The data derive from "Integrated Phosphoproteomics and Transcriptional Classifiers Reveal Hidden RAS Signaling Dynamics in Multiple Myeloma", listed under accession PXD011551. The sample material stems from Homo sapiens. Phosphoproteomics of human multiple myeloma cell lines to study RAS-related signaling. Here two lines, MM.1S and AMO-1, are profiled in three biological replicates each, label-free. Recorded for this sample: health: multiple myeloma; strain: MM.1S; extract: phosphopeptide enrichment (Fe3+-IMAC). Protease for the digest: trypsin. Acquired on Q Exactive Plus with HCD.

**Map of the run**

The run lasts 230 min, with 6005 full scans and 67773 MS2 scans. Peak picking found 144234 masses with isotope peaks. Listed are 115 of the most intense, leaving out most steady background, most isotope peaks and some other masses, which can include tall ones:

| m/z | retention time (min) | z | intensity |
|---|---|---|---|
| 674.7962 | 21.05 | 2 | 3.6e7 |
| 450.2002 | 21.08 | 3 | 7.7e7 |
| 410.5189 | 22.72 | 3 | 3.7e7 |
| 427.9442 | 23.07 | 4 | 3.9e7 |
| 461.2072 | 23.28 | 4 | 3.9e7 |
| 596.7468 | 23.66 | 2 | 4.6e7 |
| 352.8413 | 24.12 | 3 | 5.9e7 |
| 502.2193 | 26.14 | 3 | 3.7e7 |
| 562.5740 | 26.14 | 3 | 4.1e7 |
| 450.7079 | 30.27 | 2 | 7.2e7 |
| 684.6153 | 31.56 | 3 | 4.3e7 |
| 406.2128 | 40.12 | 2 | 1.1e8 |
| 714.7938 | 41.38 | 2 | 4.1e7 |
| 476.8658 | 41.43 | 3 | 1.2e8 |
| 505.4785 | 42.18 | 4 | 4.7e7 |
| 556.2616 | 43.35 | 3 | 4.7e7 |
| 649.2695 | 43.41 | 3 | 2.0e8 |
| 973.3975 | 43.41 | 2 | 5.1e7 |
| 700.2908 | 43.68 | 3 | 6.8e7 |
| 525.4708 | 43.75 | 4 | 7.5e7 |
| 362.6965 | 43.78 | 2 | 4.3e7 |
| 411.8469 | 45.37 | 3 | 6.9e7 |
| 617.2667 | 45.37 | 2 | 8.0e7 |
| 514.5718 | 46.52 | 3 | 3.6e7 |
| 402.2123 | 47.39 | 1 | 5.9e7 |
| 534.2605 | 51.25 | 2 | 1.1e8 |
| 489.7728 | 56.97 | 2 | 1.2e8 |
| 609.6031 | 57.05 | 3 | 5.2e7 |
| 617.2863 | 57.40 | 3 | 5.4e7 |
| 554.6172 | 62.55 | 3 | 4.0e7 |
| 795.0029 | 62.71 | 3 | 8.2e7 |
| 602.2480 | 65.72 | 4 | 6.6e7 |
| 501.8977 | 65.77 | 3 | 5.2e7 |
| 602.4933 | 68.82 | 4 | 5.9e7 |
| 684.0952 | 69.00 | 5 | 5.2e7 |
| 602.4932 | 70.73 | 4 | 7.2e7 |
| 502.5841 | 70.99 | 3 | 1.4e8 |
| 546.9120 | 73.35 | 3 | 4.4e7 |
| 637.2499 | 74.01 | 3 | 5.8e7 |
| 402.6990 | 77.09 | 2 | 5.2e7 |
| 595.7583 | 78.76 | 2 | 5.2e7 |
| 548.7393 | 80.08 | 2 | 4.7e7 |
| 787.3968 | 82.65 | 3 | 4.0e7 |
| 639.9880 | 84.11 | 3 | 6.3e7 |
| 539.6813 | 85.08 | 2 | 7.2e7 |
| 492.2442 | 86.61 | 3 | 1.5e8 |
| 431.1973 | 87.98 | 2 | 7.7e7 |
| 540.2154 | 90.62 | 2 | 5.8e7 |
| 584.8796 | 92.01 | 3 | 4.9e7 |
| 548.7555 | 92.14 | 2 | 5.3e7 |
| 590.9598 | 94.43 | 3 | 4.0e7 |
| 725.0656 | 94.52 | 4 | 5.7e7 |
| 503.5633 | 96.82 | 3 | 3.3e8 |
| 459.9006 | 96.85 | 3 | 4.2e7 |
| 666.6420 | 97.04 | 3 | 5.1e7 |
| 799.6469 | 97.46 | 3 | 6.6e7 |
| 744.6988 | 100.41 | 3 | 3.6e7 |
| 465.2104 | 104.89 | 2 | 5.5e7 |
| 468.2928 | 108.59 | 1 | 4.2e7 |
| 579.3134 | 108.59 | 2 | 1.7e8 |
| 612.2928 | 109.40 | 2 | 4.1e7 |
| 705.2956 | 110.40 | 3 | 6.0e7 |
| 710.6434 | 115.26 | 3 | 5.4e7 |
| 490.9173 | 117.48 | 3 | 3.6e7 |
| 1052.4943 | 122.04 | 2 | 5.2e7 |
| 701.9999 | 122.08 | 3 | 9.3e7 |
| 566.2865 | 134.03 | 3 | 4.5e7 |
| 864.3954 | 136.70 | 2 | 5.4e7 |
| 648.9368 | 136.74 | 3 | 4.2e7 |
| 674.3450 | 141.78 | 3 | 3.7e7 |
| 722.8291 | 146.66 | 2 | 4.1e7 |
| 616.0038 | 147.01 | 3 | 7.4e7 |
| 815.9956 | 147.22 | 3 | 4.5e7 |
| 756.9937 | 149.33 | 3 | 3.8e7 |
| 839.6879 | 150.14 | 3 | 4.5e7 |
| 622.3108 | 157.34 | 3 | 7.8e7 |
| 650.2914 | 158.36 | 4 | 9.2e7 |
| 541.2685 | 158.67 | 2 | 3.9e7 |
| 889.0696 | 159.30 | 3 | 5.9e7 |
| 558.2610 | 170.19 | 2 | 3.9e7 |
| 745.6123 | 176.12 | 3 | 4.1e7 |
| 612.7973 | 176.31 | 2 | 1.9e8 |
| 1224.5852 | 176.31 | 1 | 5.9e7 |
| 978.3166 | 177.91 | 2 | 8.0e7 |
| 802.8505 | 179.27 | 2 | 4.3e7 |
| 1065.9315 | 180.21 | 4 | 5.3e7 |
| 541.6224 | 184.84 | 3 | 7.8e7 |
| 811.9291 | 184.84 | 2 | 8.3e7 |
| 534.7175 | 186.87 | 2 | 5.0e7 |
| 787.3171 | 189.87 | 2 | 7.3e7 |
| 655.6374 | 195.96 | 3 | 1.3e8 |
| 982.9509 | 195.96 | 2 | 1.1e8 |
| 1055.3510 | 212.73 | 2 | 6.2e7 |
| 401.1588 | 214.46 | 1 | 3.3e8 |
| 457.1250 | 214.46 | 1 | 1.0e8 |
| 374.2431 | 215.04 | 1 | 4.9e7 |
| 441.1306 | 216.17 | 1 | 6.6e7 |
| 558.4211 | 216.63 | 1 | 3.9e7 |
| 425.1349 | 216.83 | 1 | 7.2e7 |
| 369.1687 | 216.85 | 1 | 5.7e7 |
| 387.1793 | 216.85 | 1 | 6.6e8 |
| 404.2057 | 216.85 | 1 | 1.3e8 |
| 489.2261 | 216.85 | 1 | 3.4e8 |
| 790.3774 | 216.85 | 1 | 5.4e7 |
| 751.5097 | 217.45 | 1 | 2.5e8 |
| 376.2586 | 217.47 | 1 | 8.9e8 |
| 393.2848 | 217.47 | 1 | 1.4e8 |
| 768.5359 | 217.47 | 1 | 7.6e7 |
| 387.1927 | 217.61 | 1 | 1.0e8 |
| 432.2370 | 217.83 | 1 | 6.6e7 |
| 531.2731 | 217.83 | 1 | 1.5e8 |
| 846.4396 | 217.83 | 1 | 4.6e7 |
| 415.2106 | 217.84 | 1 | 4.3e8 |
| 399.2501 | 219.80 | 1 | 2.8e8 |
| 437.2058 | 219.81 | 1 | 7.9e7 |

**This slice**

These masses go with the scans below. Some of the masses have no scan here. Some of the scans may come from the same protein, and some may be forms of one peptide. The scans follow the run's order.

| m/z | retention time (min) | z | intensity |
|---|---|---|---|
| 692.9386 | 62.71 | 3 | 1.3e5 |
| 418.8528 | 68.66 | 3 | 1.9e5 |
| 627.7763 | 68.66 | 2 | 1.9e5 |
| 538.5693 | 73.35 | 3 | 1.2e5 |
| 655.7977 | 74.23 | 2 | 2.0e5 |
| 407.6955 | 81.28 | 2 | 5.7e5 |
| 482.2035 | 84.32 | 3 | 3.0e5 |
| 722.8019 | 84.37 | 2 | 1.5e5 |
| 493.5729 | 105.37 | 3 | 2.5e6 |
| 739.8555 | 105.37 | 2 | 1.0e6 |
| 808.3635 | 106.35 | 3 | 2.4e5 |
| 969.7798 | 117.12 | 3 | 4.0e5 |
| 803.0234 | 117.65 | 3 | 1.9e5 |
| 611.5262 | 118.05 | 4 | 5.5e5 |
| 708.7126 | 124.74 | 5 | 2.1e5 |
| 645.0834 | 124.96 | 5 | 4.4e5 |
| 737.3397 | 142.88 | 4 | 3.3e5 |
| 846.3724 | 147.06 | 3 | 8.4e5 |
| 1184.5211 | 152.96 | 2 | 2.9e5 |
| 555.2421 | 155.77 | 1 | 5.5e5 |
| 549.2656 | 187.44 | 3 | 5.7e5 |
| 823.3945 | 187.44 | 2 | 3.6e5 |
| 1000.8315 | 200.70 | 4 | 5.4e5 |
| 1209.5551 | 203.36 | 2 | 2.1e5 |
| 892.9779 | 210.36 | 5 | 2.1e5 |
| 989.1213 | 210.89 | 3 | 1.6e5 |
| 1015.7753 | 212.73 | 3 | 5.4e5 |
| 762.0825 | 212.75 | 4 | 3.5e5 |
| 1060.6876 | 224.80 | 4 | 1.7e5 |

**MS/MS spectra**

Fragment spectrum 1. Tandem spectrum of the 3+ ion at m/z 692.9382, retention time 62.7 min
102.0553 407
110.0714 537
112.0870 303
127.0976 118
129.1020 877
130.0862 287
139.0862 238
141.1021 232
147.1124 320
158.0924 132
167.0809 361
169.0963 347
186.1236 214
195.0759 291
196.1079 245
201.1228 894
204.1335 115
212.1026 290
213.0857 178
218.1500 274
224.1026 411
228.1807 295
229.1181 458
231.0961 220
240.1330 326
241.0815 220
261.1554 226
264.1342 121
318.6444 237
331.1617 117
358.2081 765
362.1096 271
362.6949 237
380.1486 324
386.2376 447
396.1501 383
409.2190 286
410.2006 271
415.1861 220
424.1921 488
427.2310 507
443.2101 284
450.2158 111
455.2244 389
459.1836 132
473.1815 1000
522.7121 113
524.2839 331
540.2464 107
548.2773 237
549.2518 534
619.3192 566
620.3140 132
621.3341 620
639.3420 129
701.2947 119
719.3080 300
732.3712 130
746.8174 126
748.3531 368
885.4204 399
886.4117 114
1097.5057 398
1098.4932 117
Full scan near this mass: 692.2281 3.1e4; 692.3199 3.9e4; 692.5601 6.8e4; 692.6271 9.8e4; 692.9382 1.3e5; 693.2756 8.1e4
Peak labels:
ion	m/z
y(5)	548.28
y(6)	619.32
y(7)	748.35
y(8)	885.42
y(8)²⁺	443.21
y(10)	1097.51
y(10)²⁺	549.25
b(2)	229.12
y(1)-NH3	158.09
y(10)-H2O²⁺	540.25
y(15)-H3PO4²⁺	746.82
a(2)	201.12
imm(E)	102.06
imm(H)	110.07
imm(R-NH3)	112.09
Peptide candidates:
1. VEEEGS[Phospho]PGDPDHEASTQGR - 90%
Source protein: Opioid growth factor receptor (OGFR, Q9NZT2)

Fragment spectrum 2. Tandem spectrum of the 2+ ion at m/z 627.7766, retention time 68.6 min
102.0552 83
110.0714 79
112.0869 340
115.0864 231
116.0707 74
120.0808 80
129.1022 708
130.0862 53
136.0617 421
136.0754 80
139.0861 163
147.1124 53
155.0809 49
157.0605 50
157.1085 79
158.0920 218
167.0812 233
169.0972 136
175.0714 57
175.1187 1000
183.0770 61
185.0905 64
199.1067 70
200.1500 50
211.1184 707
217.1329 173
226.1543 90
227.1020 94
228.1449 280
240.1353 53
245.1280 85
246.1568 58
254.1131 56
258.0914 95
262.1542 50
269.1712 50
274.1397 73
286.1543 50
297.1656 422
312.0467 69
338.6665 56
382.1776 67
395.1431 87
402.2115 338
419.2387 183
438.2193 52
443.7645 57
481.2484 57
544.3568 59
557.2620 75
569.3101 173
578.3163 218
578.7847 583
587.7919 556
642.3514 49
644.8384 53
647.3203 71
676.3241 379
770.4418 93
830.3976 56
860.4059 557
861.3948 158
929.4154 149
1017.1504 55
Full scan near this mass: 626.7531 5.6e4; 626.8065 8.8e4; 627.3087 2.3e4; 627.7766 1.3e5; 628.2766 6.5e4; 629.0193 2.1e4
Peak labels:
ion	m/z
y(1)	175.12
y(3)	419.24
y(5)	676.32
y(5)²⁺	338.67
y(6)²⁺	382.18
y(7)	860.41
b(2)	228.14
b(3)	395.14
y(1)-H2O	157.11
y(1)-NH3	158.09
y(3)-NH3	402.21
b(2)-NH3	211.12
b(3)-H3PO4	297.17
b(5)-H3PO4	481.25
a(2)	200.15
p-H3PO4²⁺	578.78
int PS-H2O	167.08
int PS	185.09
int PF-CO	217.13
int PF	245.13
int PC[Carbamidomethyl]	258.09
imm(R-NH3)	112.09
imm(F)	120.08
Peptide candidates:
1. ARS[Phospho]PSPC[Carbamidomethyl]PFR - 99%
Source protein: Inositol-trisphosphate 3-kinase B (ITPKB, P27987)

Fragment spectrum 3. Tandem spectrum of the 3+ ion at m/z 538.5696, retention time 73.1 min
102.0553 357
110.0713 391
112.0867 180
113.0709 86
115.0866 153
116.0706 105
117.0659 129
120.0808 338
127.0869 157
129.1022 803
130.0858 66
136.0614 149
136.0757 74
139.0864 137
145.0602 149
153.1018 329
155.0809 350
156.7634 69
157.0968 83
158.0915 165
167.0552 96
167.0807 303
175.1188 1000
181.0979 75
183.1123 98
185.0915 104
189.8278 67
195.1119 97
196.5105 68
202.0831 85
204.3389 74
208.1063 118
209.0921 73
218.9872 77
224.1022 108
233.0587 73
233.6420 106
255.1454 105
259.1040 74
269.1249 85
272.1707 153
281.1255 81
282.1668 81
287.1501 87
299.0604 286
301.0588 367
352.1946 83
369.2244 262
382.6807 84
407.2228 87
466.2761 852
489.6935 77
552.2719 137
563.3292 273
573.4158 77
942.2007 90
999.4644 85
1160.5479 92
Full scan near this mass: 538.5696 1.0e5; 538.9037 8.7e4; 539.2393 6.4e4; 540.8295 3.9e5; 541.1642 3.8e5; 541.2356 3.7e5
Peak labels:
ion	m/z
y(1)	175.12
y(2)	272.17
y(3)	369.22
y(4)	466.28
y(4)²⁺	233.64
y(5)	563.33
y(5)²⁺	282.17
b(2)	145.06
b(3)	202.08
b(4)	259.10
y(1)-NH3	158.09
y(2)-NH3	255.15
y(3)-NH3	352.19
y(11)-H3PO4²⁺	552.27
a(2)	117.07
int GGGP	269.12
imm(E)	102.06
imm(R-NH3)	112.09
Peptide candidates:
1. SGGGPGPSGSET[Phospho]PPPPR - 55%
2. SGGGPGPSGS[Phospho]ETPPPPR - 25%
3. SGGGPGPS[Phospho]GSETPPPPR - 20%
Source protein: Inositol-trisphosphate 3-kinase B (ITPKB, P27987)

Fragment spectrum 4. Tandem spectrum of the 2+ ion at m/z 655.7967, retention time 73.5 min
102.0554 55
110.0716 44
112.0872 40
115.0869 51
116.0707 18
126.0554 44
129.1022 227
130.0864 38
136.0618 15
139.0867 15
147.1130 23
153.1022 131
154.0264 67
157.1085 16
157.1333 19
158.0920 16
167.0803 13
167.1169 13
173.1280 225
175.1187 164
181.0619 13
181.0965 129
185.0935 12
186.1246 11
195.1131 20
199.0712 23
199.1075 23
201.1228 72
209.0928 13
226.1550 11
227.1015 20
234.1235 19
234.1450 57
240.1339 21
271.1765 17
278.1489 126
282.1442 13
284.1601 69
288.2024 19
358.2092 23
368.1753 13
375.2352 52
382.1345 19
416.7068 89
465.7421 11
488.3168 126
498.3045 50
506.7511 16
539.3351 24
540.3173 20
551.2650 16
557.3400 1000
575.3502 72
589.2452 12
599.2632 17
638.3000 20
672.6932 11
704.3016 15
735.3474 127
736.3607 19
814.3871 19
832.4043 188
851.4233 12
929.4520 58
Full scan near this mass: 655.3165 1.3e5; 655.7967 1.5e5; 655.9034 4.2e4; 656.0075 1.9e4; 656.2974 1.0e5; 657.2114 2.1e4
Peak labels:
ion	m/z
y(1)	147.11
y(2)	234.15
y(5)	551.27
y(6)	638.30
y(7)	735.35
y(7)²⁺	368.18
y(8)	832.40
y(8)²⁺	416.71
y(9)	929.45
b(2)	201.12
b(3)	382.13
y(1)-H2O	129.10
y(1)-NH3	130.09
y(8)-H2O	814.39
y(10)-H3PO4²⁺	506.75
b(3)-H3PO4	284.16
a(2)	173.13
int PPS	282.14
int PSSTES	589.25
int PPSSTE	599.26
imm(E)	102.06
Peptide candidates:
1. SLT[Phospho]PPPSSTESK - 99%
Source protein: Transcription factor 20 (TCF20, Q9UGU0)

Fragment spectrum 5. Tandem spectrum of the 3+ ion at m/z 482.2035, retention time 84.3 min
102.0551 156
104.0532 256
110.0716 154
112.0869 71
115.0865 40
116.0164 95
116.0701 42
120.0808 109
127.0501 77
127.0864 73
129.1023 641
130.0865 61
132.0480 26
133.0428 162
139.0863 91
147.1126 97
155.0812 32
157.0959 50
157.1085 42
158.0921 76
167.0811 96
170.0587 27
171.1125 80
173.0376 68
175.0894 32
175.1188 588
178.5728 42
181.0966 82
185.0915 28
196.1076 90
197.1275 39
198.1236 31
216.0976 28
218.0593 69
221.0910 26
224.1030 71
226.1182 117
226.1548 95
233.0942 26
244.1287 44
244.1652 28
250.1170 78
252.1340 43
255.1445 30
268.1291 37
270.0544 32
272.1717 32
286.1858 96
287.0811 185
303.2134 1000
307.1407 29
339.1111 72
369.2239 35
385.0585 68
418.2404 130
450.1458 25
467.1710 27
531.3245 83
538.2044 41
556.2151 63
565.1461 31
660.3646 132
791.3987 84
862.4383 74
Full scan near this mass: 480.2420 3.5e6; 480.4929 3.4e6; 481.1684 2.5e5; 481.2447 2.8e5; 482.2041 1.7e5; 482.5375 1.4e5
Peak labels:
ion	m/z
y(1)	175.12
y(2)	303.21
y(3)	418.24
y(4)	531.32
y(5)	660.36
y(7)	862.44
b(2)	218.06
b(3)	385.06
y(1)-H2O	157.11
y(1)-NH3	158.09
y(2)-NH3	286.19
b(3)-H3PO4	287.08
b(5)-H2O	565.15
b(6)-H3PO4	556.22
a(1)	133.04
int DK	244.13
imm(E)	102.06
imm(M)	104.05
imm(R-NH3)	112.09
Peptide candidates:
1. C[Carbamidomethyl]GS[Phospho]PTAMEIDKR - 99%
Source protein: Inositol-trisphosphate 3-kinase B (ITPKB, P27987)

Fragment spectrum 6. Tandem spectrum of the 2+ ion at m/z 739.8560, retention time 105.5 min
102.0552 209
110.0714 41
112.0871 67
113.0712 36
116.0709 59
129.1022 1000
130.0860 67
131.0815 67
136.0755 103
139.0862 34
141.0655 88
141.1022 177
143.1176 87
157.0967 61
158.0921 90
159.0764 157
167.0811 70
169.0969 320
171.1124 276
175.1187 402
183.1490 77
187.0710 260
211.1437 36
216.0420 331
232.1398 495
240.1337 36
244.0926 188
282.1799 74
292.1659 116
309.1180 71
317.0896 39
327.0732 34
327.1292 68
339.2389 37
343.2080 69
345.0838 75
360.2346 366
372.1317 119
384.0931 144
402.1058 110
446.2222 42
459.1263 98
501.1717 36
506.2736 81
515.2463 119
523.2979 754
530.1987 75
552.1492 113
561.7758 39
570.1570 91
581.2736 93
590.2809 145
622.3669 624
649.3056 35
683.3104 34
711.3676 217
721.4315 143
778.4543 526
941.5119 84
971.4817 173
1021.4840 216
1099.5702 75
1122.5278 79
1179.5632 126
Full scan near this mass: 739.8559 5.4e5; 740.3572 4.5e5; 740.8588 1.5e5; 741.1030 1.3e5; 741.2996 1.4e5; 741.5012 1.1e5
Peak labels:
ion	m/z
y(1)	175.12
y(2)	232.14
y(3)	360.23
y(4)	523.30
y(5)	622.37
y(6)	721.43
y(7)	778.45
y(8)	1021.48
y(9)	1122.53
y(10)	1179.56
y(10)²⁺	590.28
y(12)²⁺	683.31
b(2)	171.11
y(1)-NH3	158.09
y(3)-NH3	343.21
y(4)-NH3	506.27
y(10)-H2O²⁺	581.27
a(2)	143.12
int GV-CO	129.10
int GT-CO	131.08
int GT-H2O	141.07
int GV	157.10
int GT	159.08
int GE	187.07
int GEG	244.09
int YK	292.17
int TY[Phospho]-CO	317.09
int TY[Phospho]-H2O	327.07
int TY[Phospho]	345.08
int GTY[Phospho]-H2O	384.09
int GTY[Phospho]	402.11
int GTY[Phospho]G	459.13
int TY[Phospho]GV	501.17
imm(E)	102.06
imm(R-NH3)	112.09
imm(Y)	136.08
imm(Y(ph))	216.04
Peptide candidates:
1. IGEGTY[Phospho]GVVYKGR - 90%
2. IGEGT[Phospho]YGVVYKGR - 5%
Source protein: Cyclin-dependent kinase 1 (CDK1, P06493)

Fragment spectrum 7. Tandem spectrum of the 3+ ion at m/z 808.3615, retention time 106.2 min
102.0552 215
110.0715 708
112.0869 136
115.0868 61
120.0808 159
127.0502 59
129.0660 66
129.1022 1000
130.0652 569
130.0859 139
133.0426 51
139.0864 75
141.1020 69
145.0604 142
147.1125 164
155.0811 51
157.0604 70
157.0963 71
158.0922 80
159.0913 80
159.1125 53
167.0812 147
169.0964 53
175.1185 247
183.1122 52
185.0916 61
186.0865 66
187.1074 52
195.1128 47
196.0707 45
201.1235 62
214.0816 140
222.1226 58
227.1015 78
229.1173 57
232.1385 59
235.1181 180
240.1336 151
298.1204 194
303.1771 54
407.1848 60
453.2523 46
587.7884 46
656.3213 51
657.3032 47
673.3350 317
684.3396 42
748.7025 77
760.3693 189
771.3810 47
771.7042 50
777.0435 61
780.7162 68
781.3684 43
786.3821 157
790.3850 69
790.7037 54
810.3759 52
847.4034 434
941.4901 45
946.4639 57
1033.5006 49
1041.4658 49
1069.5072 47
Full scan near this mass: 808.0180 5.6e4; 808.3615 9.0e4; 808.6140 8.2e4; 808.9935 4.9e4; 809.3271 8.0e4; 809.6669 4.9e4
Peak labels:
ion	m/z
y(1)	175.12
y(2)	232.14
y(3)	303.18
y(6)	673.34
y(7)	760.37
y(8)	847.40
y(9)	946.46
y(10)	1033.50
y(1)-NH3	158.09
y(6)-NH3	656.32
b(4)-H3PO4	453.25
b(7)-H3PO4	684.34
b(8)-H3PO4	771.38
imm(R-NH3)	112.09
imm(W)	159.09
Peptide candidates:
1. RLNS[Phospho]SSGSGSGSSGSSVSSPSWAGR picked at isotope +2 - 30%
2. RLNSS[Phospho]SGSGSGSSGSSVSSPSWAGR picked at isotope +2 - 20%
3. RLNSSS[Phospho]GSGSGSSGSSVSSPSWAGR picked at isotope +2 - 15%
4. RLNSSSGS[Phospho]GSGSSGSSVSSPSWAGR picked at isotope +2 - 10%
Source protein: Inositol-trisphosphate 3-kinase B (ITPKB, P27987), if the peptide is right

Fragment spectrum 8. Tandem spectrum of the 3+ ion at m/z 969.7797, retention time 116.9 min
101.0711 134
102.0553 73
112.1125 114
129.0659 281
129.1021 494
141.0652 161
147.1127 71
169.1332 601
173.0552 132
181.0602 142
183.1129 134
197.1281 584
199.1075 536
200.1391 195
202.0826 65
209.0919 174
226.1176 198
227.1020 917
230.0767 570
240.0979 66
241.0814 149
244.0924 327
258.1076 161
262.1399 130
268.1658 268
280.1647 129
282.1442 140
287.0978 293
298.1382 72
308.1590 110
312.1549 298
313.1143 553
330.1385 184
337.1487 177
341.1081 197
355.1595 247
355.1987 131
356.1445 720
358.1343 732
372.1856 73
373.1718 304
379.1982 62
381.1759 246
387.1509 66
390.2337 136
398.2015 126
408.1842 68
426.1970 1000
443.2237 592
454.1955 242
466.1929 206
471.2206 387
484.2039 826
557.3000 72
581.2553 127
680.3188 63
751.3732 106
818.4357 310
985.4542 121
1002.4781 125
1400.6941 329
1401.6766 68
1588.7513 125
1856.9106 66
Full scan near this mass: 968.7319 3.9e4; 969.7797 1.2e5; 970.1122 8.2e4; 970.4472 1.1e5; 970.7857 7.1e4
Peak labels:
ion	m/z
y(1)	147.11
y(2)	262.14
y(3)	390.23
y(7)	818.44
b(2)	129.07
b(3)	244.09
b(4)	358.13
b(5)	471.22
y(1)-H2O	129.10
y(9)-H3PO4	1002.48
y(13)-H3PO4	1400.69
y(14)-H3PO4²⁺	751.37
b(4)-NH3	341.11
b(5)-NH3	454.20
a(2)	101.07
a(4)	330.14
a(5)	443.22
int PVA	268.17
int GDN	287.10
int EQP-H2O	337.15
int EQP	355.16
int PVAS	355.20
int PEE	356.14
int ENK	372.19
int EEQ	387.15
int PEEQ	484.20
int PEEQP	581.26
imm(E)	102.06
Peptide candidates:
1. AGDNIPEEQPVASTPTTVS[Phospho]DGENKKDK - 75%
Source protein: Thioredoxin-related transmembrane protein 2 (TMX2, Q9Y320), if the peptide is right

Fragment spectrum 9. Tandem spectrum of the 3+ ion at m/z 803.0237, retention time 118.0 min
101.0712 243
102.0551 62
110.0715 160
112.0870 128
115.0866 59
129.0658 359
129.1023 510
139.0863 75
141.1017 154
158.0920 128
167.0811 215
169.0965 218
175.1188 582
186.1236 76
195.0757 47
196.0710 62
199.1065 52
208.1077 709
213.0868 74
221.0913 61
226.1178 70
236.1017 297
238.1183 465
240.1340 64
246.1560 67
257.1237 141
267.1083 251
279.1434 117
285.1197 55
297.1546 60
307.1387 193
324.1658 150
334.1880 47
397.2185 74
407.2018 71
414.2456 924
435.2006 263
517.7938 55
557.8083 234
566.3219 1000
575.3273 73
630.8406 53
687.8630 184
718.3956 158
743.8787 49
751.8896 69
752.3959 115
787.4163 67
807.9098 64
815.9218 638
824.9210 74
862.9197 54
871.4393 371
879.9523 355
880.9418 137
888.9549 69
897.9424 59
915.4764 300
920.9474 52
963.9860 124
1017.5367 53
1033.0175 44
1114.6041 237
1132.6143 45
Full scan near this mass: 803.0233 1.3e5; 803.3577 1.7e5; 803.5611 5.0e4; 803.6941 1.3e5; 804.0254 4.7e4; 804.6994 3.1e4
Peak labels:
ion	m/z
y(1)	175.12
y(2)	246.16
y(4)	414.25
b(2)	129.07
y(1)-NH3	158.09
y(4)-NH3	397.22
y(10)-H3PO4²⁺	517.79
y(11)-H3PO4²⁺	566.32
y(12)-H3PO4²⁺	630.84
y(13)-H3PO4²⁺	687.86
y(14)-H3PO4²⁺	751.89
y(15)-H3PO4²⁺	787.42
y(16)-H3PO4²⁺	815.92
y(17)-H3PO4²⁺	879.95
y(18)-H3PO4²⁺	915.48
y(19)-H3PO4²⁺	963.99
b(4)-H3PO4	285.12
a(2)	101.07
int PA-CO	141.10
int PA	169.10
int PAA	240.13
int AQG	257.12
int PAQ	297.15
imm(E)	102.06
imm(R-NH3)	112.09
y(14)-H3PO4²⁺ M+1	752.40
Peptide candidates:
1. AGSS[Phospho]PAQGAQNEPPRLNAS[Phospho]PAAR - 80%
2. AGS[Phospho]SPAQGAQNEPPRLNAS[Phospho]PAAR - 15%
Source protein: Transcription factor 20 (TCF20, Q9UGU0)

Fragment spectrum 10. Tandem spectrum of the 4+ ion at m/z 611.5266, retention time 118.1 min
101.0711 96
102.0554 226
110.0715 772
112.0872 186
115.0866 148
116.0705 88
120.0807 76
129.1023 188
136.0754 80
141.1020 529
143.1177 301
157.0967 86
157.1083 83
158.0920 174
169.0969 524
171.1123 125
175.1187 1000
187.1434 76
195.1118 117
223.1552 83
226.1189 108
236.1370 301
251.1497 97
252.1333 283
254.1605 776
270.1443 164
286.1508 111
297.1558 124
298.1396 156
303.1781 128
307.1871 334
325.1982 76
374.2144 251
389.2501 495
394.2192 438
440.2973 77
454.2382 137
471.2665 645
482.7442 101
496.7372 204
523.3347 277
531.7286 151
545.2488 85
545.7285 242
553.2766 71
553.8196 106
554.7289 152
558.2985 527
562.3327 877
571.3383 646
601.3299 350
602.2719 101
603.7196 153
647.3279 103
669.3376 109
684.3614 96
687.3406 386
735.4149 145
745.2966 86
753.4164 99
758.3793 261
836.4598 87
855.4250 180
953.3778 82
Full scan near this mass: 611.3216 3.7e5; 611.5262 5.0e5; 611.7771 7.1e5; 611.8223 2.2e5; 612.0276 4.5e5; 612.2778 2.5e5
Peak labels:
ion	m/z
y(1)	175.12
y(2)	303.18
y(3)	374.21
y(4)	471.27
y(4)²⁺	236.14
y(5)	558.30
y(6)	687.34
y(7)	758.38
y(8)	855.43
b(2)	254.16
b(3)	325.20
b(10)²⁺	603.72
y(1)-H2O	157.11
y(1)-NH3	158.09
y(2)-NH3	286.15
y(4)-NH3	454.24
b(3)-H2O	307.19
b(4)-H3PO4	394.22
b(7)-H3PO4	745.30
b(10)-H3PO4²⁺	554.73
int PA-CO	141.10
int PA	169.10
int HL-CO	223.16
int HL	251.15
int PAT-H2O	252.13
int PAT	270.14
int PAQ	297.16
int PAE	298.14
imm(Q)	101.07
imm(E)	102.06
imm(H)	110.07
imm(R-NH3)	112.09
Peptide candidates:
1. RPAS[Phospho]PSS[Phospho]PEHLPATPAESPAQR - 75%
2. RPAS[Phospho]PS[Phospho]SPEHLPATPAESPAQR - 20%
Source protein: Sin3 histone deacetylase corepressor complex component SDS3 (SUDS3, Q9H7L9)

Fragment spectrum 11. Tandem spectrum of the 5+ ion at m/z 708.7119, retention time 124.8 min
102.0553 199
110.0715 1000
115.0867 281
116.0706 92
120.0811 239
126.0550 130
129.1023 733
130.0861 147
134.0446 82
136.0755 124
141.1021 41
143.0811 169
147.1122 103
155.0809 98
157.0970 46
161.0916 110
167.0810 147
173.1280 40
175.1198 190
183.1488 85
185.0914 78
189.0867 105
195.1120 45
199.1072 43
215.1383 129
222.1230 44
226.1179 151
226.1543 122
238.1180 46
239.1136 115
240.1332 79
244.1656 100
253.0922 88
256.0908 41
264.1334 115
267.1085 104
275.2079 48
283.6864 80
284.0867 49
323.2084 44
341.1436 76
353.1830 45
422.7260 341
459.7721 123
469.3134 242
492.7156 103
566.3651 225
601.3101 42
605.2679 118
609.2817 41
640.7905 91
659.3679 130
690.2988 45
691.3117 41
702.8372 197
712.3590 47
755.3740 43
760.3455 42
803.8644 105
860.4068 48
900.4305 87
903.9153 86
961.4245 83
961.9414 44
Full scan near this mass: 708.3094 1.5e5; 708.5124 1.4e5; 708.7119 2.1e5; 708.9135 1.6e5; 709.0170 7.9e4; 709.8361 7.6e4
Peak labels:
ion	m/z
y(1)	175.12
y(5)	601.31
y(7)²⁺	422.73
y(12)²⁺	702.84
y(13)²⁺	760.35
y(14)²⁺	803.86
y(15)²⁺	860.41
y(16)²⁺	903.92
y(17)²⁺	961.42
b(2)	267.11
b(9)-H3PO4²⁺	492.72
b(12)-H3PO4²⁺	605.27
b(13)-H3PO4²⁺	640.79
b(14)-H3PO4²⁺	691.31
a(2)	239.11
int PGA	226.12
int PQD	341.14
imm(E)	102.06
imm(H)	110.07
imm(Y)	136.08
Peptide candidates:
1. HESYRGNAS[Phospho]PGAATHDSLSDYGPQDSRPTPMR picked at isotope +2 - 60%
2. HES[Phospho]YRGNASPGAATHDSLSDYGPQDSRPTPMR picked at isotope +2 - 25%
Source protein: Transcription factor 20 (TCF20, Q9UGU0)

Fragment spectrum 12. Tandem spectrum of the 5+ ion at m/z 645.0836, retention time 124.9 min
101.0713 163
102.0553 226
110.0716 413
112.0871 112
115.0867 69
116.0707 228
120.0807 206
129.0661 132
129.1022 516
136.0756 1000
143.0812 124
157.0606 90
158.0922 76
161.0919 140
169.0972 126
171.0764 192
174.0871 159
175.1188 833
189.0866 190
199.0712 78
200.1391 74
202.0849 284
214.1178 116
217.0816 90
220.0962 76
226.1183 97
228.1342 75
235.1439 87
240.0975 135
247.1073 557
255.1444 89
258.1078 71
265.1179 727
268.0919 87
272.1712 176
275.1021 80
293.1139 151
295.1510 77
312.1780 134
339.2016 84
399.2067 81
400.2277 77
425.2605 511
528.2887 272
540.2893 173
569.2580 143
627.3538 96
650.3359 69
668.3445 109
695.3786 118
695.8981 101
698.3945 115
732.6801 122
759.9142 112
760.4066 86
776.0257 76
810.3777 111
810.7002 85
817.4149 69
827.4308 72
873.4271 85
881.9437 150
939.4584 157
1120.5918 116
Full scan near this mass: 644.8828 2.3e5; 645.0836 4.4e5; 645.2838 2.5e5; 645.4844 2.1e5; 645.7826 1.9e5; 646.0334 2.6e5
Peak labels:
ion	m/z
y(1)	175.12
y(2)	312.18
y(3)	425.26
y(4)	540.29
y(5)	668.34
y(9)	1120.59
y(11)²⁺	695.38
y(12)²⁺	759.91
y(13)²⁺	817.41
y(14)²⁺	881.94
y(15)²⁺	939.46
b(2)	293.11
y(1)-NH3	158.09
y(2)-NH3	295.15
y(5)-H2O	650.34
y(14)-NH3²⁺	873.43
b(2)-H2O	275.10
a(1)	102.06
a(2)	265.12
int TS-CO	161.09
int TS-H2O	171.08
int TS	189.09
int SE-H2O	199.07
int VQ-CO	200.14
int VN	214.12
int SE	217.08
int VQ	228.13
imm(Q)	101.07
imm(H)	110.07
imm(R-NH3)	112.09
imm(Y)	136.08
Peptide candidates:
1. EYVNS[Phospho]TSEESHDEDEIRPVQQQDLHR picked at isotope +1 - 35%
2. EYVNSTS[Phospho]EESHDEDEIRPVQQQDLHR picked at isotope +1 - 25%
3. EYVNSTSEES[Phospho]HDEDEIRPVQQQDLHR picked at isotope +1 - 15%
4. EYVNST[Phospho]SEESHDEDEIRPVQQQDLHR picked at isotope +1 - 15%
Source protein: Outer mitochondrial transmembrane helix translocase (ATAD1, Q8NBU5)

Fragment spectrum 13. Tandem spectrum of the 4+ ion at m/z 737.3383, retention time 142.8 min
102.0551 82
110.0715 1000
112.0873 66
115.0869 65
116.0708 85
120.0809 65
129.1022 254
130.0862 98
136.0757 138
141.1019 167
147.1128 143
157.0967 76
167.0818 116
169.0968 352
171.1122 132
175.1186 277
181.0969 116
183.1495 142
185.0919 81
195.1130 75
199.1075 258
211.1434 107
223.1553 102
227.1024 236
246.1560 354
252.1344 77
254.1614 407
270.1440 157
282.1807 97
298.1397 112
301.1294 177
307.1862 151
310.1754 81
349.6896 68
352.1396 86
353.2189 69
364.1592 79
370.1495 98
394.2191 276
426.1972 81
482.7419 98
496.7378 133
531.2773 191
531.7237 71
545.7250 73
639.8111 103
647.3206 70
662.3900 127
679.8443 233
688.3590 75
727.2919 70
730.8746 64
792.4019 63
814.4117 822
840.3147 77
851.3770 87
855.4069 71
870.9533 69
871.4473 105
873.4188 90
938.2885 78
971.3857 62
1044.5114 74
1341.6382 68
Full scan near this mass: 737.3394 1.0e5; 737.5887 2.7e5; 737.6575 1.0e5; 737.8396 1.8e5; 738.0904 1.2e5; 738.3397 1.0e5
Peak labels:
ion	m/z
y(1)	175.12
y(2)	246.16
y(9)²⁺	531.28
y(12)²⁺	679.84
y(15)²⁺	814.41
y(16)²⁺	870.95
b(2)	254.16
y(9)-NH3	1044.51
b(3)-H2O	307.19
b(4)-H3PO4	394.22
int PA-CO	141.10
int PS-CO	157.10
int PS-H2O	167.08
int PA	169.10
int TP-CO	171.11
int TP-H2O	181.10
int LP-CO	183.15
int PS	185.09
int TP	199.11
int LP	211.14
int PE	227.10
int PAT-H2O	252.13
int PAT	270.14
int LPA	282.18
int PAE	298.14
int PEH	364.16
imm(E)	102.06
imm(H)	110.07
imm(R-NH3)	112.09
imm(F)	120.08
y(16)²⁺ M+1	871.45
Peptide candidates:
1. RPAS[Phospho]PSS[Phospho]PEHLPATPAESPAQRFEAR - 70%
2. RPAS[Phospho]PS[Phospho]SPEHLPATPAESPAQRFEAR - 15%
3. RPASPS[Phospho]S[Phospho]PEHLPATPAESPAQRFEAR - 5%
Source protein: Sin3 histone deacetylase corepressor complex component SDS3 (SUDS3, Q9H7L9)

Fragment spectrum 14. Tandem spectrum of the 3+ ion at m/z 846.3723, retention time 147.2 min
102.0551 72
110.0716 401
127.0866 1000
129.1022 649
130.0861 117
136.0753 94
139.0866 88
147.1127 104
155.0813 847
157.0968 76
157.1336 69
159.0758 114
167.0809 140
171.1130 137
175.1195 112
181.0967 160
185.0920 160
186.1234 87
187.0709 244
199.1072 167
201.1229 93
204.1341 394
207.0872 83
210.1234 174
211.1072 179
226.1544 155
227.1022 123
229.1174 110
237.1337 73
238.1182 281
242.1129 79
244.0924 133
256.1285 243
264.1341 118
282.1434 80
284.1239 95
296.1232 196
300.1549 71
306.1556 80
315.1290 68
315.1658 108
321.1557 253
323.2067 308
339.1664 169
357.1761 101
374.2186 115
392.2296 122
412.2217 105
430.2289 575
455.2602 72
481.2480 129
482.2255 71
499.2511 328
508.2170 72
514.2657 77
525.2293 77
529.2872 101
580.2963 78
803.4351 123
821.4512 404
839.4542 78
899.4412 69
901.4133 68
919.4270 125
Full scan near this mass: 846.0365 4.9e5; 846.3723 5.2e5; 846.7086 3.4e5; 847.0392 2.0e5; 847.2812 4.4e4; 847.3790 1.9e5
Peak labels: no ion series assigned
Peptide candidates: unknown

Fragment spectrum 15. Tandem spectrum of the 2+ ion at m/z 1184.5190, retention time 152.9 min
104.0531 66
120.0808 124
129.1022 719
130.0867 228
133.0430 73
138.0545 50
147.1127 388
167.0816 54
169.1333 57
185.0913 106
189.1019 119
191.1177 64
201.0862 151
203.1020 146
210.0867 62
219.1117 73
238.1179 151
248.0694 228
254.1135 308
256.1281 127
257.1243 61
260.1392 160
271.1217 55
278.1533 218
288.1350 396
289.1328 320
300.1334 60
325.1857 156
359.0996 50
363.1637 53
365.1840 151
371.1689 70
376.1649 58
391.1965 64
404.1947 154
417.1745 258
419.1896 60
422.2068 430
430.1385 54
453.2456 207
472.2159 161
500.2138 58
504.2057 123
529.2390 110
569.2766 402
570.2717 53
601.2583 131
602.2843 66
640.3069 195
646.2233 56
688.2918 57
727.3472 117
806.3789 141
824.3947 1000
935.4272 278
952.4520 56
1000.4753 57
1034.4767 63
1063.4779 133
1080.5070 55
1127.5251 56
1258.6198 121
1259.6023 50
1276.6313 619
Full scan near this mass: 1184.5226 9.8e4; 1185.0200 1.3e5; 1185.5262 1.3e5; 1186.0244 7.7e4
Peak labels:
ion	m/z
y(1)	147.11
y(2)	278.15
y(3)	365.18
y(4)	422.21
y(5)	569.28
y(6)	640.31
y(7)	727.35
y(8)	824.39
y(9)	952.45
y(10)	1080.51
y(12)	1276.63
b(2)	203.10
y(1)-H2O	129.10
y(1)-NH3	130.09
y(4)-H2O	404.19
y(8)-H2O	806.38
y(9)-NH3	935.43
y(10)-NH3	1063.48
y(12)-H2O	1258.62
y(12)-NH3	1259.60
y(19)-H3PO4²⁺	1034.48
b(2)-H2O	185.09
b(4)-H2O	419.19
int FA-CO	191.12
int AE	201.09
int FA	219.11
int PSA-H2O	238.12
int PSA	256.13
int QQ	257.12
int C[Carbamidomethyl]K	289.13
int PVQ	325.19
int SAFG	363.16
int PVQQ	453.25
imm(M)	104.05
imm(F)	120.08
imm(C(cam))	133.04
Peptide candidates:
1. TTSFAES[Phospho]C[Carbamidomethyl]KPVQQPSAFGSMK - 70%
2. TTS[Phospho]FAESC[Carbamidomethyl]KPVQQPSAFGSMK - 25%
Source protein: Glycogen synthase kinase-3 beta (GSK3B, P49841)

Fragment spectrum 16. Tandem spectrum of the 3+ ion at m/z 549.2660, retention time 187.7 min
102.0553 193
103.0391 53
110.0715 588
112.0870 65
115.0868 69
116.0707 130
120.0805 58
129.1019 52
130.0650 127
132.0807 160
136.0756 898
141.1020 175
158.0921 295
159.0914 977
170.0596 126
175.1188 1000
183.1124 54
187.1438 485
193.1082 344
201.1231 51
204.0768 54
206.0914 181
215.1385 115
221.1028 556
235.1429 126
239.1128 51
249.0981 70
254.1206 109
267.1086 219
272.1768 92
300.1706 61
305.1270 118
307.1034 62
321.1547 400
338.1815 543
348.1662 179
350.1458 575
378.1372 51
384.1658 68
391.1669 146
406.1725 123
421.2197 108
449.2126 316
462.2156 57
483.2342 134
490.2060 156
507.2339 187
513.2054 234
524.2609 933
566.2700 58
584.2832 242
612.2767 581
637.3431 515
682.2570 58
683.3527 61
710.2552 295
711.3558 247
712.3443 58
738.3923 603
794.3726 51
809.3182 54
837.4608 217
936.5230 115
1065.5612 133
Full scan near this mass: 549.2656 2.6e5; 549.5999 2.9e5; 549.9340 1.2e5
Peak labels:
ion	m/z
y(1)	175.12
y(2)	338.18
y(3)	524.26
y(4)	637.34
y(5)	738.39
y(6)	837.46
y(7)	936.52
y(8)	1065.56
b(5)	710.26
b(6)	809.32
y(1)-NH3	158.09
y(2)-NH3	321.15
y(3)-NH3	507.23
y(3)-NH3²⁺	254.12
b(4)-H3PO4	483.23
b(5)-H3PO4	612.28
a(2)	235.14
a(5)	682.26
int VT-H2O	183.11
int TL-CO	187.14
int VT	201.12
int TL	215.14
int HE-CO	239.11
int HE-H2O	249.10
int HE	267.11
int LW-CO	272.18
int LW	300.17
imm(E)	102.06
imm(H)	110.07
imm(R-NH3)	112.09
imm(Y)	136.08
imm(W)	159.09
Peptide candidates:
1. VYT[Phospho]HEVVTLWYR - 99%
Source protein: Cyclin-dependent kinase 1 (CDK1, P06493)

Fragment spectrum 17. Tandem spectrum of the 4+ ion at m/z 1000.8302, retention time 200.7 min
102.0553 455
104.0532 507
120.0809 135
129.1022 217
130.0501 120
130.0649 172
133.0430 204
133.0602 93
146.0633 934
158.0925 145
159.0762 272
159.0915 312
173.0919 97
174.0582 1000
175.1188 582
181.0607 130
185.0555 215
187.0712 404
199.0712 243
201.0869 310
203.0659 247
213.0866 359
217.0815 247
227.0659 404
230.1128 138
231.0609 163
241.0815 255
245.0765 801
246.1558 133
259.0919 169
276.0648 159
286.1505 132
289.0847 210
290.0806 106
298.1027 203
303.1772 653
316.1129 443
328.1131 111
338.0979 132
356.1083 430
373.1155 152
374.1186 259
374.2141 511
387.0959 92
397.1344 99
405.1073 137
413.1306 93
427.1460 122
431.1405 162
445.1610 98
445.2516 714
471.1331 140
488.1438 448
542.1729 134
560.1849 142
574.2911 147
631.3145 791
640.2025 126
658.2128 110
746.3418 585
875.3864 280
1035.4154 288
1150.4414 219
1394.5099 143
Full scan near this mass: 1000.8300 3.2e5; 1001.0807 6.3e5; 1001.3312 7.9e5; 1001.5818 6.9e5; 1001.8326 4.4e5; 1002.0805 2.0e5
Peak labels:
ion	m/z
y(1)	175.12
y(2)	246.16
y(3)	303.18
y(4)	374.21
y(5)	445.25
y(6)	574.29
y(7)	631.31
y(8)	746.34
y(9)	875.39
y(10)	1035.42
y(11)	1150.44
y(13)	1394.51
b(1)	174.06
b(2)	289.08
y(1)-NH3	158.09
y(3)-NH3	286.15
a(1)	146.06
int DA-CO	159.08
int AE-CO	173.09
int DA	187.07
int AE	201.09
int DD-CO	203.07
int DP	213.09
int ED-CO	217.08
int ED-H2O	227.07
int DD	231.06
int EE-H2O	241.08
int ED	245.08
int EE	259.09
int DC[Carbamidomethyl]	276.06
int C[Carbamidomethyl]E	290.08
int EDA-H2O	298.10
int EDA	316.11
int DDP	328.11
int EED-H2O	356.11
int PDC[Carbamidomethyl]	373.12
int EED	374.12
int EDC[Carbamidomethyl]-H2O	387.10
int EDC[Carbamidomethyl]	405.11
int DAED	431.14
int DPDC[Carbamidomethyl]	488.14
imm(E)	102.06
imm(M)	104.05
imm(C(cam))	133.04
imm(W)	159.09
Peptide candidates:
1. [Acetyl]-MDDPDC[Carbamidomethyl]DS[Phospho]TWEEDEEDAEDAEDEDC[Carbamidomethyl]EDGEAAGAR - 60%
2. [Acetyl]-MDDPDC[Carbamidomethyl]DST[Phospho]WEEDEEDAEDAEDEDC[Carbamidomethyl]EDGEAAGAR - 30%
Source protein: Opioid growth factor receptor (OGFR, Q9NZT2)

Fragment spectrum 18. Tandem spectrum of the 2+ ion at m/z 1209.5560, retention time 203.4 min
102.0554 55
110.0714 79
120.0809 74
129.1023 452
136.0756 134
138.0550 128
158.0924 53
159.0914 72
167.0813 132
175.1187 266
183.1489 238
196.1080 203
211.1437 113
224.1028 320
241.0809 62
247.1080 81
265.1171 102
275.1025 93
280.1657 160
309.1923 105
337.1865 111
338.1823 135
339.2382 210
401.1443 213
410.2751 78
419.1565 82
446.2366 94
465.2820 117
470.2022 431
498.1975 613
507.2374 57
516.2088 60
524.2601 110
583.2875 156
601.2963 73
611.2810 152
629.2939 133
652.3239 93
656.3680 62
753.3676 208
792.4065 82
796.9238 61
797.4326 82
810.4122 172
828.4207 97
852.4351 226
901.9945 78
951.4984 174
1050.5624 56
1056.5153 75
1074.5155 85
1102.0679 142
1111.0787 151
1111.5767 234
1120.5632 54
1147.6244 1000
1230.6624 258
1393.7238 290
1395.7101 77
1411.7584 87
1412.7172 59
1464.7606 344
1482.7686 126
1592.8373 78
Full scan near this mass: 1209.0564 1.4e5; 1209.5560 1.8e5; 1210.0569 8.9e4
Peak labels:
ion	m/z
y(1)	175.12
y(2)	338.18
y(3)	524.26
y(4)	652.32
y(5)	753.37
y(6)	852.44
y(7)	951.50
y(8)	1050.56
y(9)	1147.62
y(1)-NH3	158.09
y(3)-NH3	507.24
y(10)-H3PO4	1230.66
y(11)-H3PO4	1393.72
y(12)-H3PO4	1464.76
y(15)-H3PO4²⁺	901.99
b(2)-H2O	275.10
b(4)-H3PO4	419.16
b(5)-H3PO4	516.21
b(6)-H3PO4	629.29
b(8)-H3PO4	828.42
a(1)	102.06
a(2)	265.12
int PL-CO	183.15
int PL	211.14
int PLK	339.24
int PLKA	410.28
imm(Y)	136.08
imm(W)	159.09
Peptide candidates:
1. EYGS[Phospho]PLKAYT[Phospho]PVVVTQWYR picked at isotope +1 - 99%
Source protein: Cyclin-dependent kinase 11A (CDK11A, Q9UQ88)

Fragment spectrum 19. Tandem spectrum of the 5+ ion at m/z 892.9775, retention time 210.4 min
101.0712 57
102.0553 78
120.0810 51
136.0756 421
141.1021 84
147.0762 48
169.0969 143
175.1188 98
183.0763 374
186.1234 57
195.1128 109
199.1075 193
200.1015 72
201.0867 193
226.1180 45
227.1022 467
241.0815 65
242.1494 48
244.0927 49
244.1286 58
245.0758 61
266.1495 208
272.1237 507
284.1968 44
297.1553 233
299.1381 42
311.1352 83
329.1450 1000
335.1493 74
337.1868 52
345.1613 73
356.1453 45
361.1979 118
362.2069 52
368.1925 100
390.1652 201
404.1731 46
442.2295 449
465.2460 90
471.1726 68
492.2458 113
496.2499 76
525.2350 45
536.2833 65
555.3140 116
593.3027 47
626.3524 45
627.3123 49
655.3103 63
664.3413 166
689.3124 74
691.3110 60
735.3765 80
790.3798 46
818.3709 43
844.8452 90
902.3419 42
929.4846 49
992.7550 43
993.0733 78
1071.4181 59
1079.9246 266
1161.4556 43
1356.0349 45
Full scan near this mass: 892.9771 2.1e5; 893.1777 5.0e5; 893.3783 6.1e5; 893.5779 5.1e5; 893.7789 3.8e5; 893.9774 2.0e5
Peak labels:
ion	m/z
y(1)	175.12
y(2)	335.15
b(2)	201.09
b(3)	272.12
b(4)	329.15
b(5)	442.23
b(6)	555.31
b(7)	626.35
y(3)-H3PO4	404.17
y(5)-H3PO4	689.31
y(5)-H3PO4²⁺	345.16
b(2)-H2O	183.08
b(4)-H2O	311.14
a(1)	102.06
a(3)	244.13
int AP-CO	141.10
int AP	169.10
int PP	195.11
int PE-CO	199.11
int AQ	200.10
int GAP	226.12
int PE	227.10
int AGL	242.15
int ED	245.08
int PAP	266.15
int GLL	284.20
int PAQ	297.16
int APAP	337.19
int PEE	356.15
int APAQ	368.19
int YPE	390.17
int PAPAQ	465.25
int PEED	471.17
int PPAPE	492.25
int PAQAGA	496.25
int PAPAQA	536.28
imm(Q)	101.07
imm(Y)	136.08
Peptide candidates:
1. [Acetyl]-SAAGLLAPAPAQAGAPPAPEY[Phospho]YPEEDEELESAEDDERS[Phospho]C[Carbamidomethyl]R - 35%
2. [Acetyl]-SAAGLLAPAPAQAGAPPAPEYY[Phospho]PEEDEELESAEDDERS[Phospho]C[Carbamidomethyl]R - 20%
3. [Acetyl]-SAAGLLAPAPAQAGAPPAPEYYPEEDEELES[Phospho]AEDDERS[Phospho]C[Carbamidomethyl]R - 15%
4. [Acetyl]-SAAGLLAPAPAQAGAPPAPEY[Phospho]Y[Phospho]PEEDEELESAEDDERSC[Carbamidomethyl]R - 15%
Source protein: Sin3 histone deacetylase corepressor complex component SDS3 (SUDS3, Q9H7L9)

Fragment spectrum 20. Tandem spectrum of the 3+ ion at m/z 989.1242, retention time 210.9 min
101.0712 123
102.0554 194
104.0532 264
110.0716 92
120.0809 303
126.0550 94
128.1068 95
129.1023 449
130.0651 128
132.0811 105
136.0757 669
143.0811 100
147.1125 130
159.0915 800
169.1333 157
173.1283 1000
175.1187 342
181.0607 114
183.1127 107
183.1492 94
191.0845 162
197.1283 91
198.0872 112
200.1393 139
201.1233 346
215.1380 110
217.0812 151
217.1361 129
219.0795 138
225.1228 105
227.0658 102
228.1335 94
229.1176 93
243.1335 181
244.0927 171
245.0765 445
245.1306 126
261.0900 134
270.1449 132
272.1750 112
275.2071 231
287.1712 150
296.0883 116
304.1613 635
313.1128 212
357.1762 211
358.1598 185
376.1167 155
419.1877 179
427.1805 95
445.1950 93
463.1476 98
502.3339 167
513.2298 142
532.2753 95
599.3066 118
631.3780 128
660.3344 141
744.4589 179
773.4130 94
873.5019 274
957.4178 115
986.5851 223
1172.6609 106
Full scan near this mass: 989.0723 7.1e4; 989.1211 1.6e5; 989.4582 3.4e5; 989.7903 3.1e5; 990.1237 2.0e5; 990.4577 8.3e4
Peak labels:
ion	m/z
y(1)	147.11
y(2)	275.21
y(4)	502.33
y(5)	631.38
y(6)	744.46
y(7)	873.50
y(8)	986.59
y(9)	1172.66
b(2)	201.12
y(1)-H2O	129.10
b(2)-H2O	183.11
b(3)-H3PO4	270.14
b(5)-H3PO4	513.23
b(9)-H3PO4	957.42
a(2)	173.13
int LEN	357.18
int LDE	358.16
int MED	376.12
int SLDE	445.20
int SMED	463.15
imm(Q)	101.07
imm(E)	102.06
imm(M)	104.05
imm(Y)	136.08
imm(W)	159.09
Peptide candidates:
1. SIS[Phospho]QDSLDELSMEDYWIELENIKK - 45%
2. S[Phospho]ISQDSLDELSMEDYWIELENIKK - 25%
3. SISQDSLDELS[Phospho]MEDYWIELENIKK - 10%
4. SISQDS[Phospho]LDELSMEDYWIELENIKK - 10%
Source protein: Rho GTPase-activating protein 18 (ARHGAP18, Q8N392)

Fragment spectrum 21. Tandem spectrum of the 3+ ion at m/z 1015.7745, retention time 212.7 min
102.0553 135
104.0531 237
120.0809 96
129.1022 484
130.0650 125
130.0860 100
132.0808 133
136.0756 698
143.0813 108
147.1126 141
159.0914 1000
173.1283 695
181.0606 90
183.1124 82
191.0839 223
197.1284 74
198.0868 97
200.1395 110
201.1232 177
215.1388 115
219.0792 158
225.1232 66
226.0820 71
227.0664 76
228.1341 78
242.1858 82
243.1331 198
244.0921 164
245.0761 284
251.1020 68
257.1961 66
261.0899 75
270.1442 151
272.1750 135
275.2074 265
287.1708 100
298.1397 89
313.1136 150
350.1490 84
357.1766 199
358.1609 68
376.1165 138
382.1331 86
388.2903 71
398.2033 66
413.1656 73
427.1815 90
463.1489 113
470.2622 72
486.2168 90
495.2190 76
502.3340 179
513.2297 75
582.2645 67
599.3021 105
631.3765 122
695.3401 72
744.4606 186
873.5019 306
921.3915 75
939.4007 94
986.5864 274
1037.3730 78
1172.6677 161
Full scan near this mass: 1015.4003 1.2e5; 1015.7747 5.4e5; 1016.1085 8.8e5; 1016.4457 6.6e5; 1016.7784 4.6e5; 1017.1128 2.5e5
Peak labels:
ion	m/z
y(1)	147.11
y(2)	275.21
y(3)	388.29
y(4)	502.33
y(5)	631.38
y(6)	744.46
y(7)	873.50
y(8)	986.59
y(9)	1172.67
b(2)	201.12
y(1)-H2O	129.10
y(1)-NH3	130.09
y(2)-H2O	257.20
b(2)-H2O	183.11
b(3)-H3PO4	270.14
b(4)-H3PO4	398.20
b(5)-H3PO4	513.23
b(9)-H3PO4	1037.37
a(2)	173.13
int SM-CO	191.08
int NI-CO	200.14
int EL-CO	215.14
int SM	219.08
int EL-H2O	225.12
int DE-H2O	227.07
int NI	228.13
int IK	242.19
int EL	243.13
int QD	244.09
int DE	245.08
int ME	261.09
int YW	350.15
int LEN	357.18
int LDE	358.16
int MED	376.12
int SMED	463.15
int LENI	470.26
int ELEN	486.22
imm(E)	102.06
imm(M)	104.05
imm(Y)	136.08
imm(W)	159.09
Peptide candidates:
1. SIS[Phospho]QDS[Phospho]LDELSMEDYWIELENIKK - 45%
2. SIS[Phospho]QDSLDELS[Phospho]MEDYWIELENIKK - 20%
3. S[Phospho]ISQDS[Phospho]LDELSMEDYWIELENIKK - 5%
4. SISQDS[Phospho]LDELS[Phospho]MEDYWIELENIKK - 5%
Source protein: Rho GTPase-activating protein 18 (ARHGAP18, Q8N392)

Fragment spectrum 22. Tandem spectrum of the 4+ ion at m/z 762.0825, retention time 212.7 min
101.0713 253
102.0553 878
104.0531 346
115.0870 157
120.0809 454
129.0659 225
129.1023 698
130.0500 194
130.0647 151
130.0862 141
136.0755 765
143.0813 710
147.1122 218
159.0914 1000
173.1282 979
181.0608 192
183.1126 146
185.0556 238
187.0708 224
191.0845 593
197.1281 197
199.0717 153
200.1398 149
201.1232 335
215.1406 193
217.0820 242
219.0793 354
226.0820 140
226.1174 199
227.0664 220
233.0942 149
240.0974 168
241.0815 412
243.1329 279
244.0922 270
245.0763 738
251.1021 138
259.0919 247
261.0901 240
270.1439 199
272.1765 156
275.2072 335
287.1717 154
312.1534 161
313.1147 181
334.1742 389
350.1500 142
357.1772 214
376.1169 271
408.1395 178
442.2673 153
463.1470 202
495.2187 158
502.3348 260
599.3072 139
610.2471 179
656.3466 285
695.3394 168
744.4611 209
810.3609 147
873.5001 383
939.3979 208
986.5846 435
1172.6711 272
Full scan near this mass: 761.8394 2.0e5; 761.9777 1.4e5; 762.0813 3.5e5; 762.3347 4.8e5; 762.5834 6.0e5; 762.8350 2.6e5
Peak labels:
ion	m/z
y(1)	147.11
y(2)	275.21
y(4)	502.33
y(6)	744.46
y(7)	873.50
y(8)	986.58
y(9)	1172.67
b(2)	201.12
y(1)-H2O	129.10
y(1)-NH3	130.09
b(2)-H2O	183.11
b(3)-H3PO4	270.14
a(2)	173.13
int LEN	357.18
int MED	376.12
int EDY	408.14
imm(Q)	101.07
imm(E)	102.06
imm(M)	104.05
imm(Y)	136.08
imm(W)	159.09
Peptide candidates:
1. SIS[Phospho]QDSLDELS[Phospho]MEDYWIELENIKK - 30%
2. SISQDS[Phospho]LDELS[Phospho]MEDYWIELENIKK - 30%
3. S[Phospho]ISQDSLDELS[Phospho]MEDYWIELENIKK - 10%
4. SIS[Phospho]QDS[Phospho]LDELSMEDYWIELENIKK - 10%
Source protein: Rho GTPase-activating protein 18 (ARHGAP18, Q8N392), if the peptide is right

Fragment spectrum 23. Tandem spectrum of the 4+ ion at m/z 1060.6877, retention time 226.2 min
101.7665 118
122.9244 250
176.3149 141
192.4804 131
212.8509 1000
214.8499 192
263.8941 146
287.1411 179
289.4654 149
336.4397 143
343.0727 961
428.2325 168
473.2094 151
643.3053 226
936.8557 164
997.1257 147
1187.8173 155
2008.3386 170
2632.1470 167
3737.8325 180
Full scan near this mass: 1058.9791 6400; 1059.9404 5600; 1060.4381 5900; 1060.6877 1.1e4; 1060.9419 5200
Peak labels: no ion series assigned
Peptide candidates: no confident match

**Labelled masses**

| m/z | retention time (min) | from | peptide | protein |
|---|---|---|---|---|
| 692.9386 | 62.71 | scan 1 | VEEEGS[Phospho]PGDPDHEASTQGR | OGFR |
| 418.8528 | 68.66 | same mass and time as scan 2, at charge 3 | ARS[Phospho]PSPC[Carbamidomethyl]PFR | ITPKB |
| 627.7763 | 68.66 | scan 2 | ARS[Phospho]PSPC[Carbamidomethyl]PFR | ITPKB |
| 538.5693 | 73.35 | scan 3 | SGGGPGPSGSET[Phospho]PPPPR (site uncertain) | ITPKB |
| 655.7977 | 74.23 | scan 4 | SLT[Phospho]PPPSSTESK | TCF20 |
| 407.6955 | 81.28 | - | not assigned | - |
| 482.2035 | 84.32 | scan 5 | C[Carbamidomethyl]GS[Phospho]PTAMEIDKR | ITPKB |
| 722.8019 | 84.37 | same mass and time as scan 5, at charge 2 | C[Carbamidomethyl]GS[Phospho]PTAMEIDKR | ITPKB |
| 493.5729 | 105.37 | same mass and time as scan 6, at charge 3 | IGEGTY[Phospho]GVVYKGR (site uncertain) | CDK1 |
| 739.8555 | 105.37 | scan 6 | IGEGTY[Phospho]GVVYKGR (site uncertain) | CDK1 |
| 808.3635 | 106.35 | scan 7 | RLNS[Phospho]SSGSGSGSSGSSVSSPSWAGR picked at isotope +2 (only a guess) | ITPKB, if the peptide is right |
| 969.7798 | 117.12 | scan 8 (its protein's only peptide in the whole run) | AGDNIPEEQPVASTPTTVS[Phospho]DGENKKDK (uncertain) | TMX2, if the peptide is right (rests on one peptide) |
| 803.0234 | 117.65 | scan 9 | AGSS[Phospho]PAQGAQNEPPRLNAS[Phospho]PAAR (site uncertain) | TCF20 |
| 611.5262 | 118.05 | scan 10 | RPAS[Phospho]PSS[Phospho]PEHLPATPAESPAQR (site uncertain) | SUDS3 |
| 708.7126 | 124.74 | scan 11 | HESYRGNAS[Phospho]PGAATHDSLSDYGPQDSRPTPMR picked at isotope +2 (site uncertain) | TCF20 |
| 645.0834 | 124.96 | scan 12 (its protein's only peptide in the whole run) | EYVNS[Phospho]TSEESHDEDEIRPVQQQDLHR picked at isotope +1 (site uncertain) | ATAD1 (rests on one peptide) |
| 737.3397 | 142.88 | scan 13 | RPAS[Phospho]PSS[Phospho]PEHLPATPAESPAQRFEAR (site uncertain) | SUDS3 |
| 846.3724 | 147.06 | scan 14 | not assigned | - |
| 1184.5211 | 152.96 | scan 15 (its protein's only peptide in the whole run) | TTSFAES[Phospho]C[Carbamidomethyl]KPVQQPSAFGSMK (site uncertain) | GSK3B (rests on one peptide) |
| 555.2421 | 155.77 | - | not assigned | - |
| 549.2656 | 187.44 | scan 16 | VYT[Phospho]HEVVTLWYR | CDK1 |
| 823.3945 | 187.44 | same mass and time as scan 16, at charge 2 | VYT[Phospho]HEVVTLWYR | CDK1 |
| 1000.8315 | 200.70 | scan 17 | [Acetyl]-MDDPDC[Carbamidomethyl]DS[Phospho]TWEEDEEDAEDAEDEDC[Carbamidomethyl]EDGEAAGAR (site uncertain) | OGFR |
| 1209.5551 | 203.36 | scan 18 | EYGS[Phospho]PLKAYT[Phospho]PVVVTQWYR picked at isotope +1 | CDK11A |
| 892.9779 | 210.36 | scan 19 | [Acetyl]-SAAGLLAPAPAQAGAPPAPEY[Phospho]YPEEDEELESAEDDERS[Phospho]C[Carbamidomethyl]R (site uncertain) | SUDS3 |
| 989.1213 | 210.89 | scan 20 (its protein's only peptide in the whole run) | SIS[Phospho]QDSLDELSMEDYWIELENIKK (site uncertain) | ARHGAP18 (rests on one peptide) |
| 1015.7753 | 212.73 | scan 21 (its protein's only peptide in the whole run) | SIS[Phospho]QDS[Phospho]LDELSMEDYWIELENIKK (site uncertain) | ARHGAP18 (rests on one peptide) |
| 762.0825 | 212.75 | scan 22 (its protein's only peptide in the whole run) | SIS[Phospho]QDSLDELS[Phospho]MEDYWIELENIKK (only a guess) | ARHGAP18, if the peptide is right (rests on one peptide) |
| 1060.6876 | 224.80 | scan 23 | not assigned | - |

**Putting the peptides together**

- Scans 1 and 17: 2 peptides of Opioid growth factor receptor (OGFR, Q9NZT2). These scans cover residues 1-34 and 310-328 of its 677 residues.
- Scans 2, 3 and 5: 3 peptides of Inositol-trisphosphate 3-kinase B (ITPKB, P27987). These scans cover residues 22-38, 172-181 and 267-278 of its 946 residues. Scan 7 may belong here too.
- Scans 4, 9 and 11: 3 peptides of Transcription factor 20 (TCF20, Q9UGU0). These scans cover residues 556-578, 958-989 and 1669-1680 of its 1960 residues.
- Scans 6 and 16: 2 peptides of Cyclin-dependent kinase 1 (CDK1, P06493). These scans cover residues 10-22 and 159-170 of its 297 residues.
- Scans 10, 13 and 19: 3 peptides of Sin3 histone deacetylase corepressor complex component SDS3 (SUDS3, Q9H7L9). These scans cover residues 2-41 and 231-256 of its 328 residues.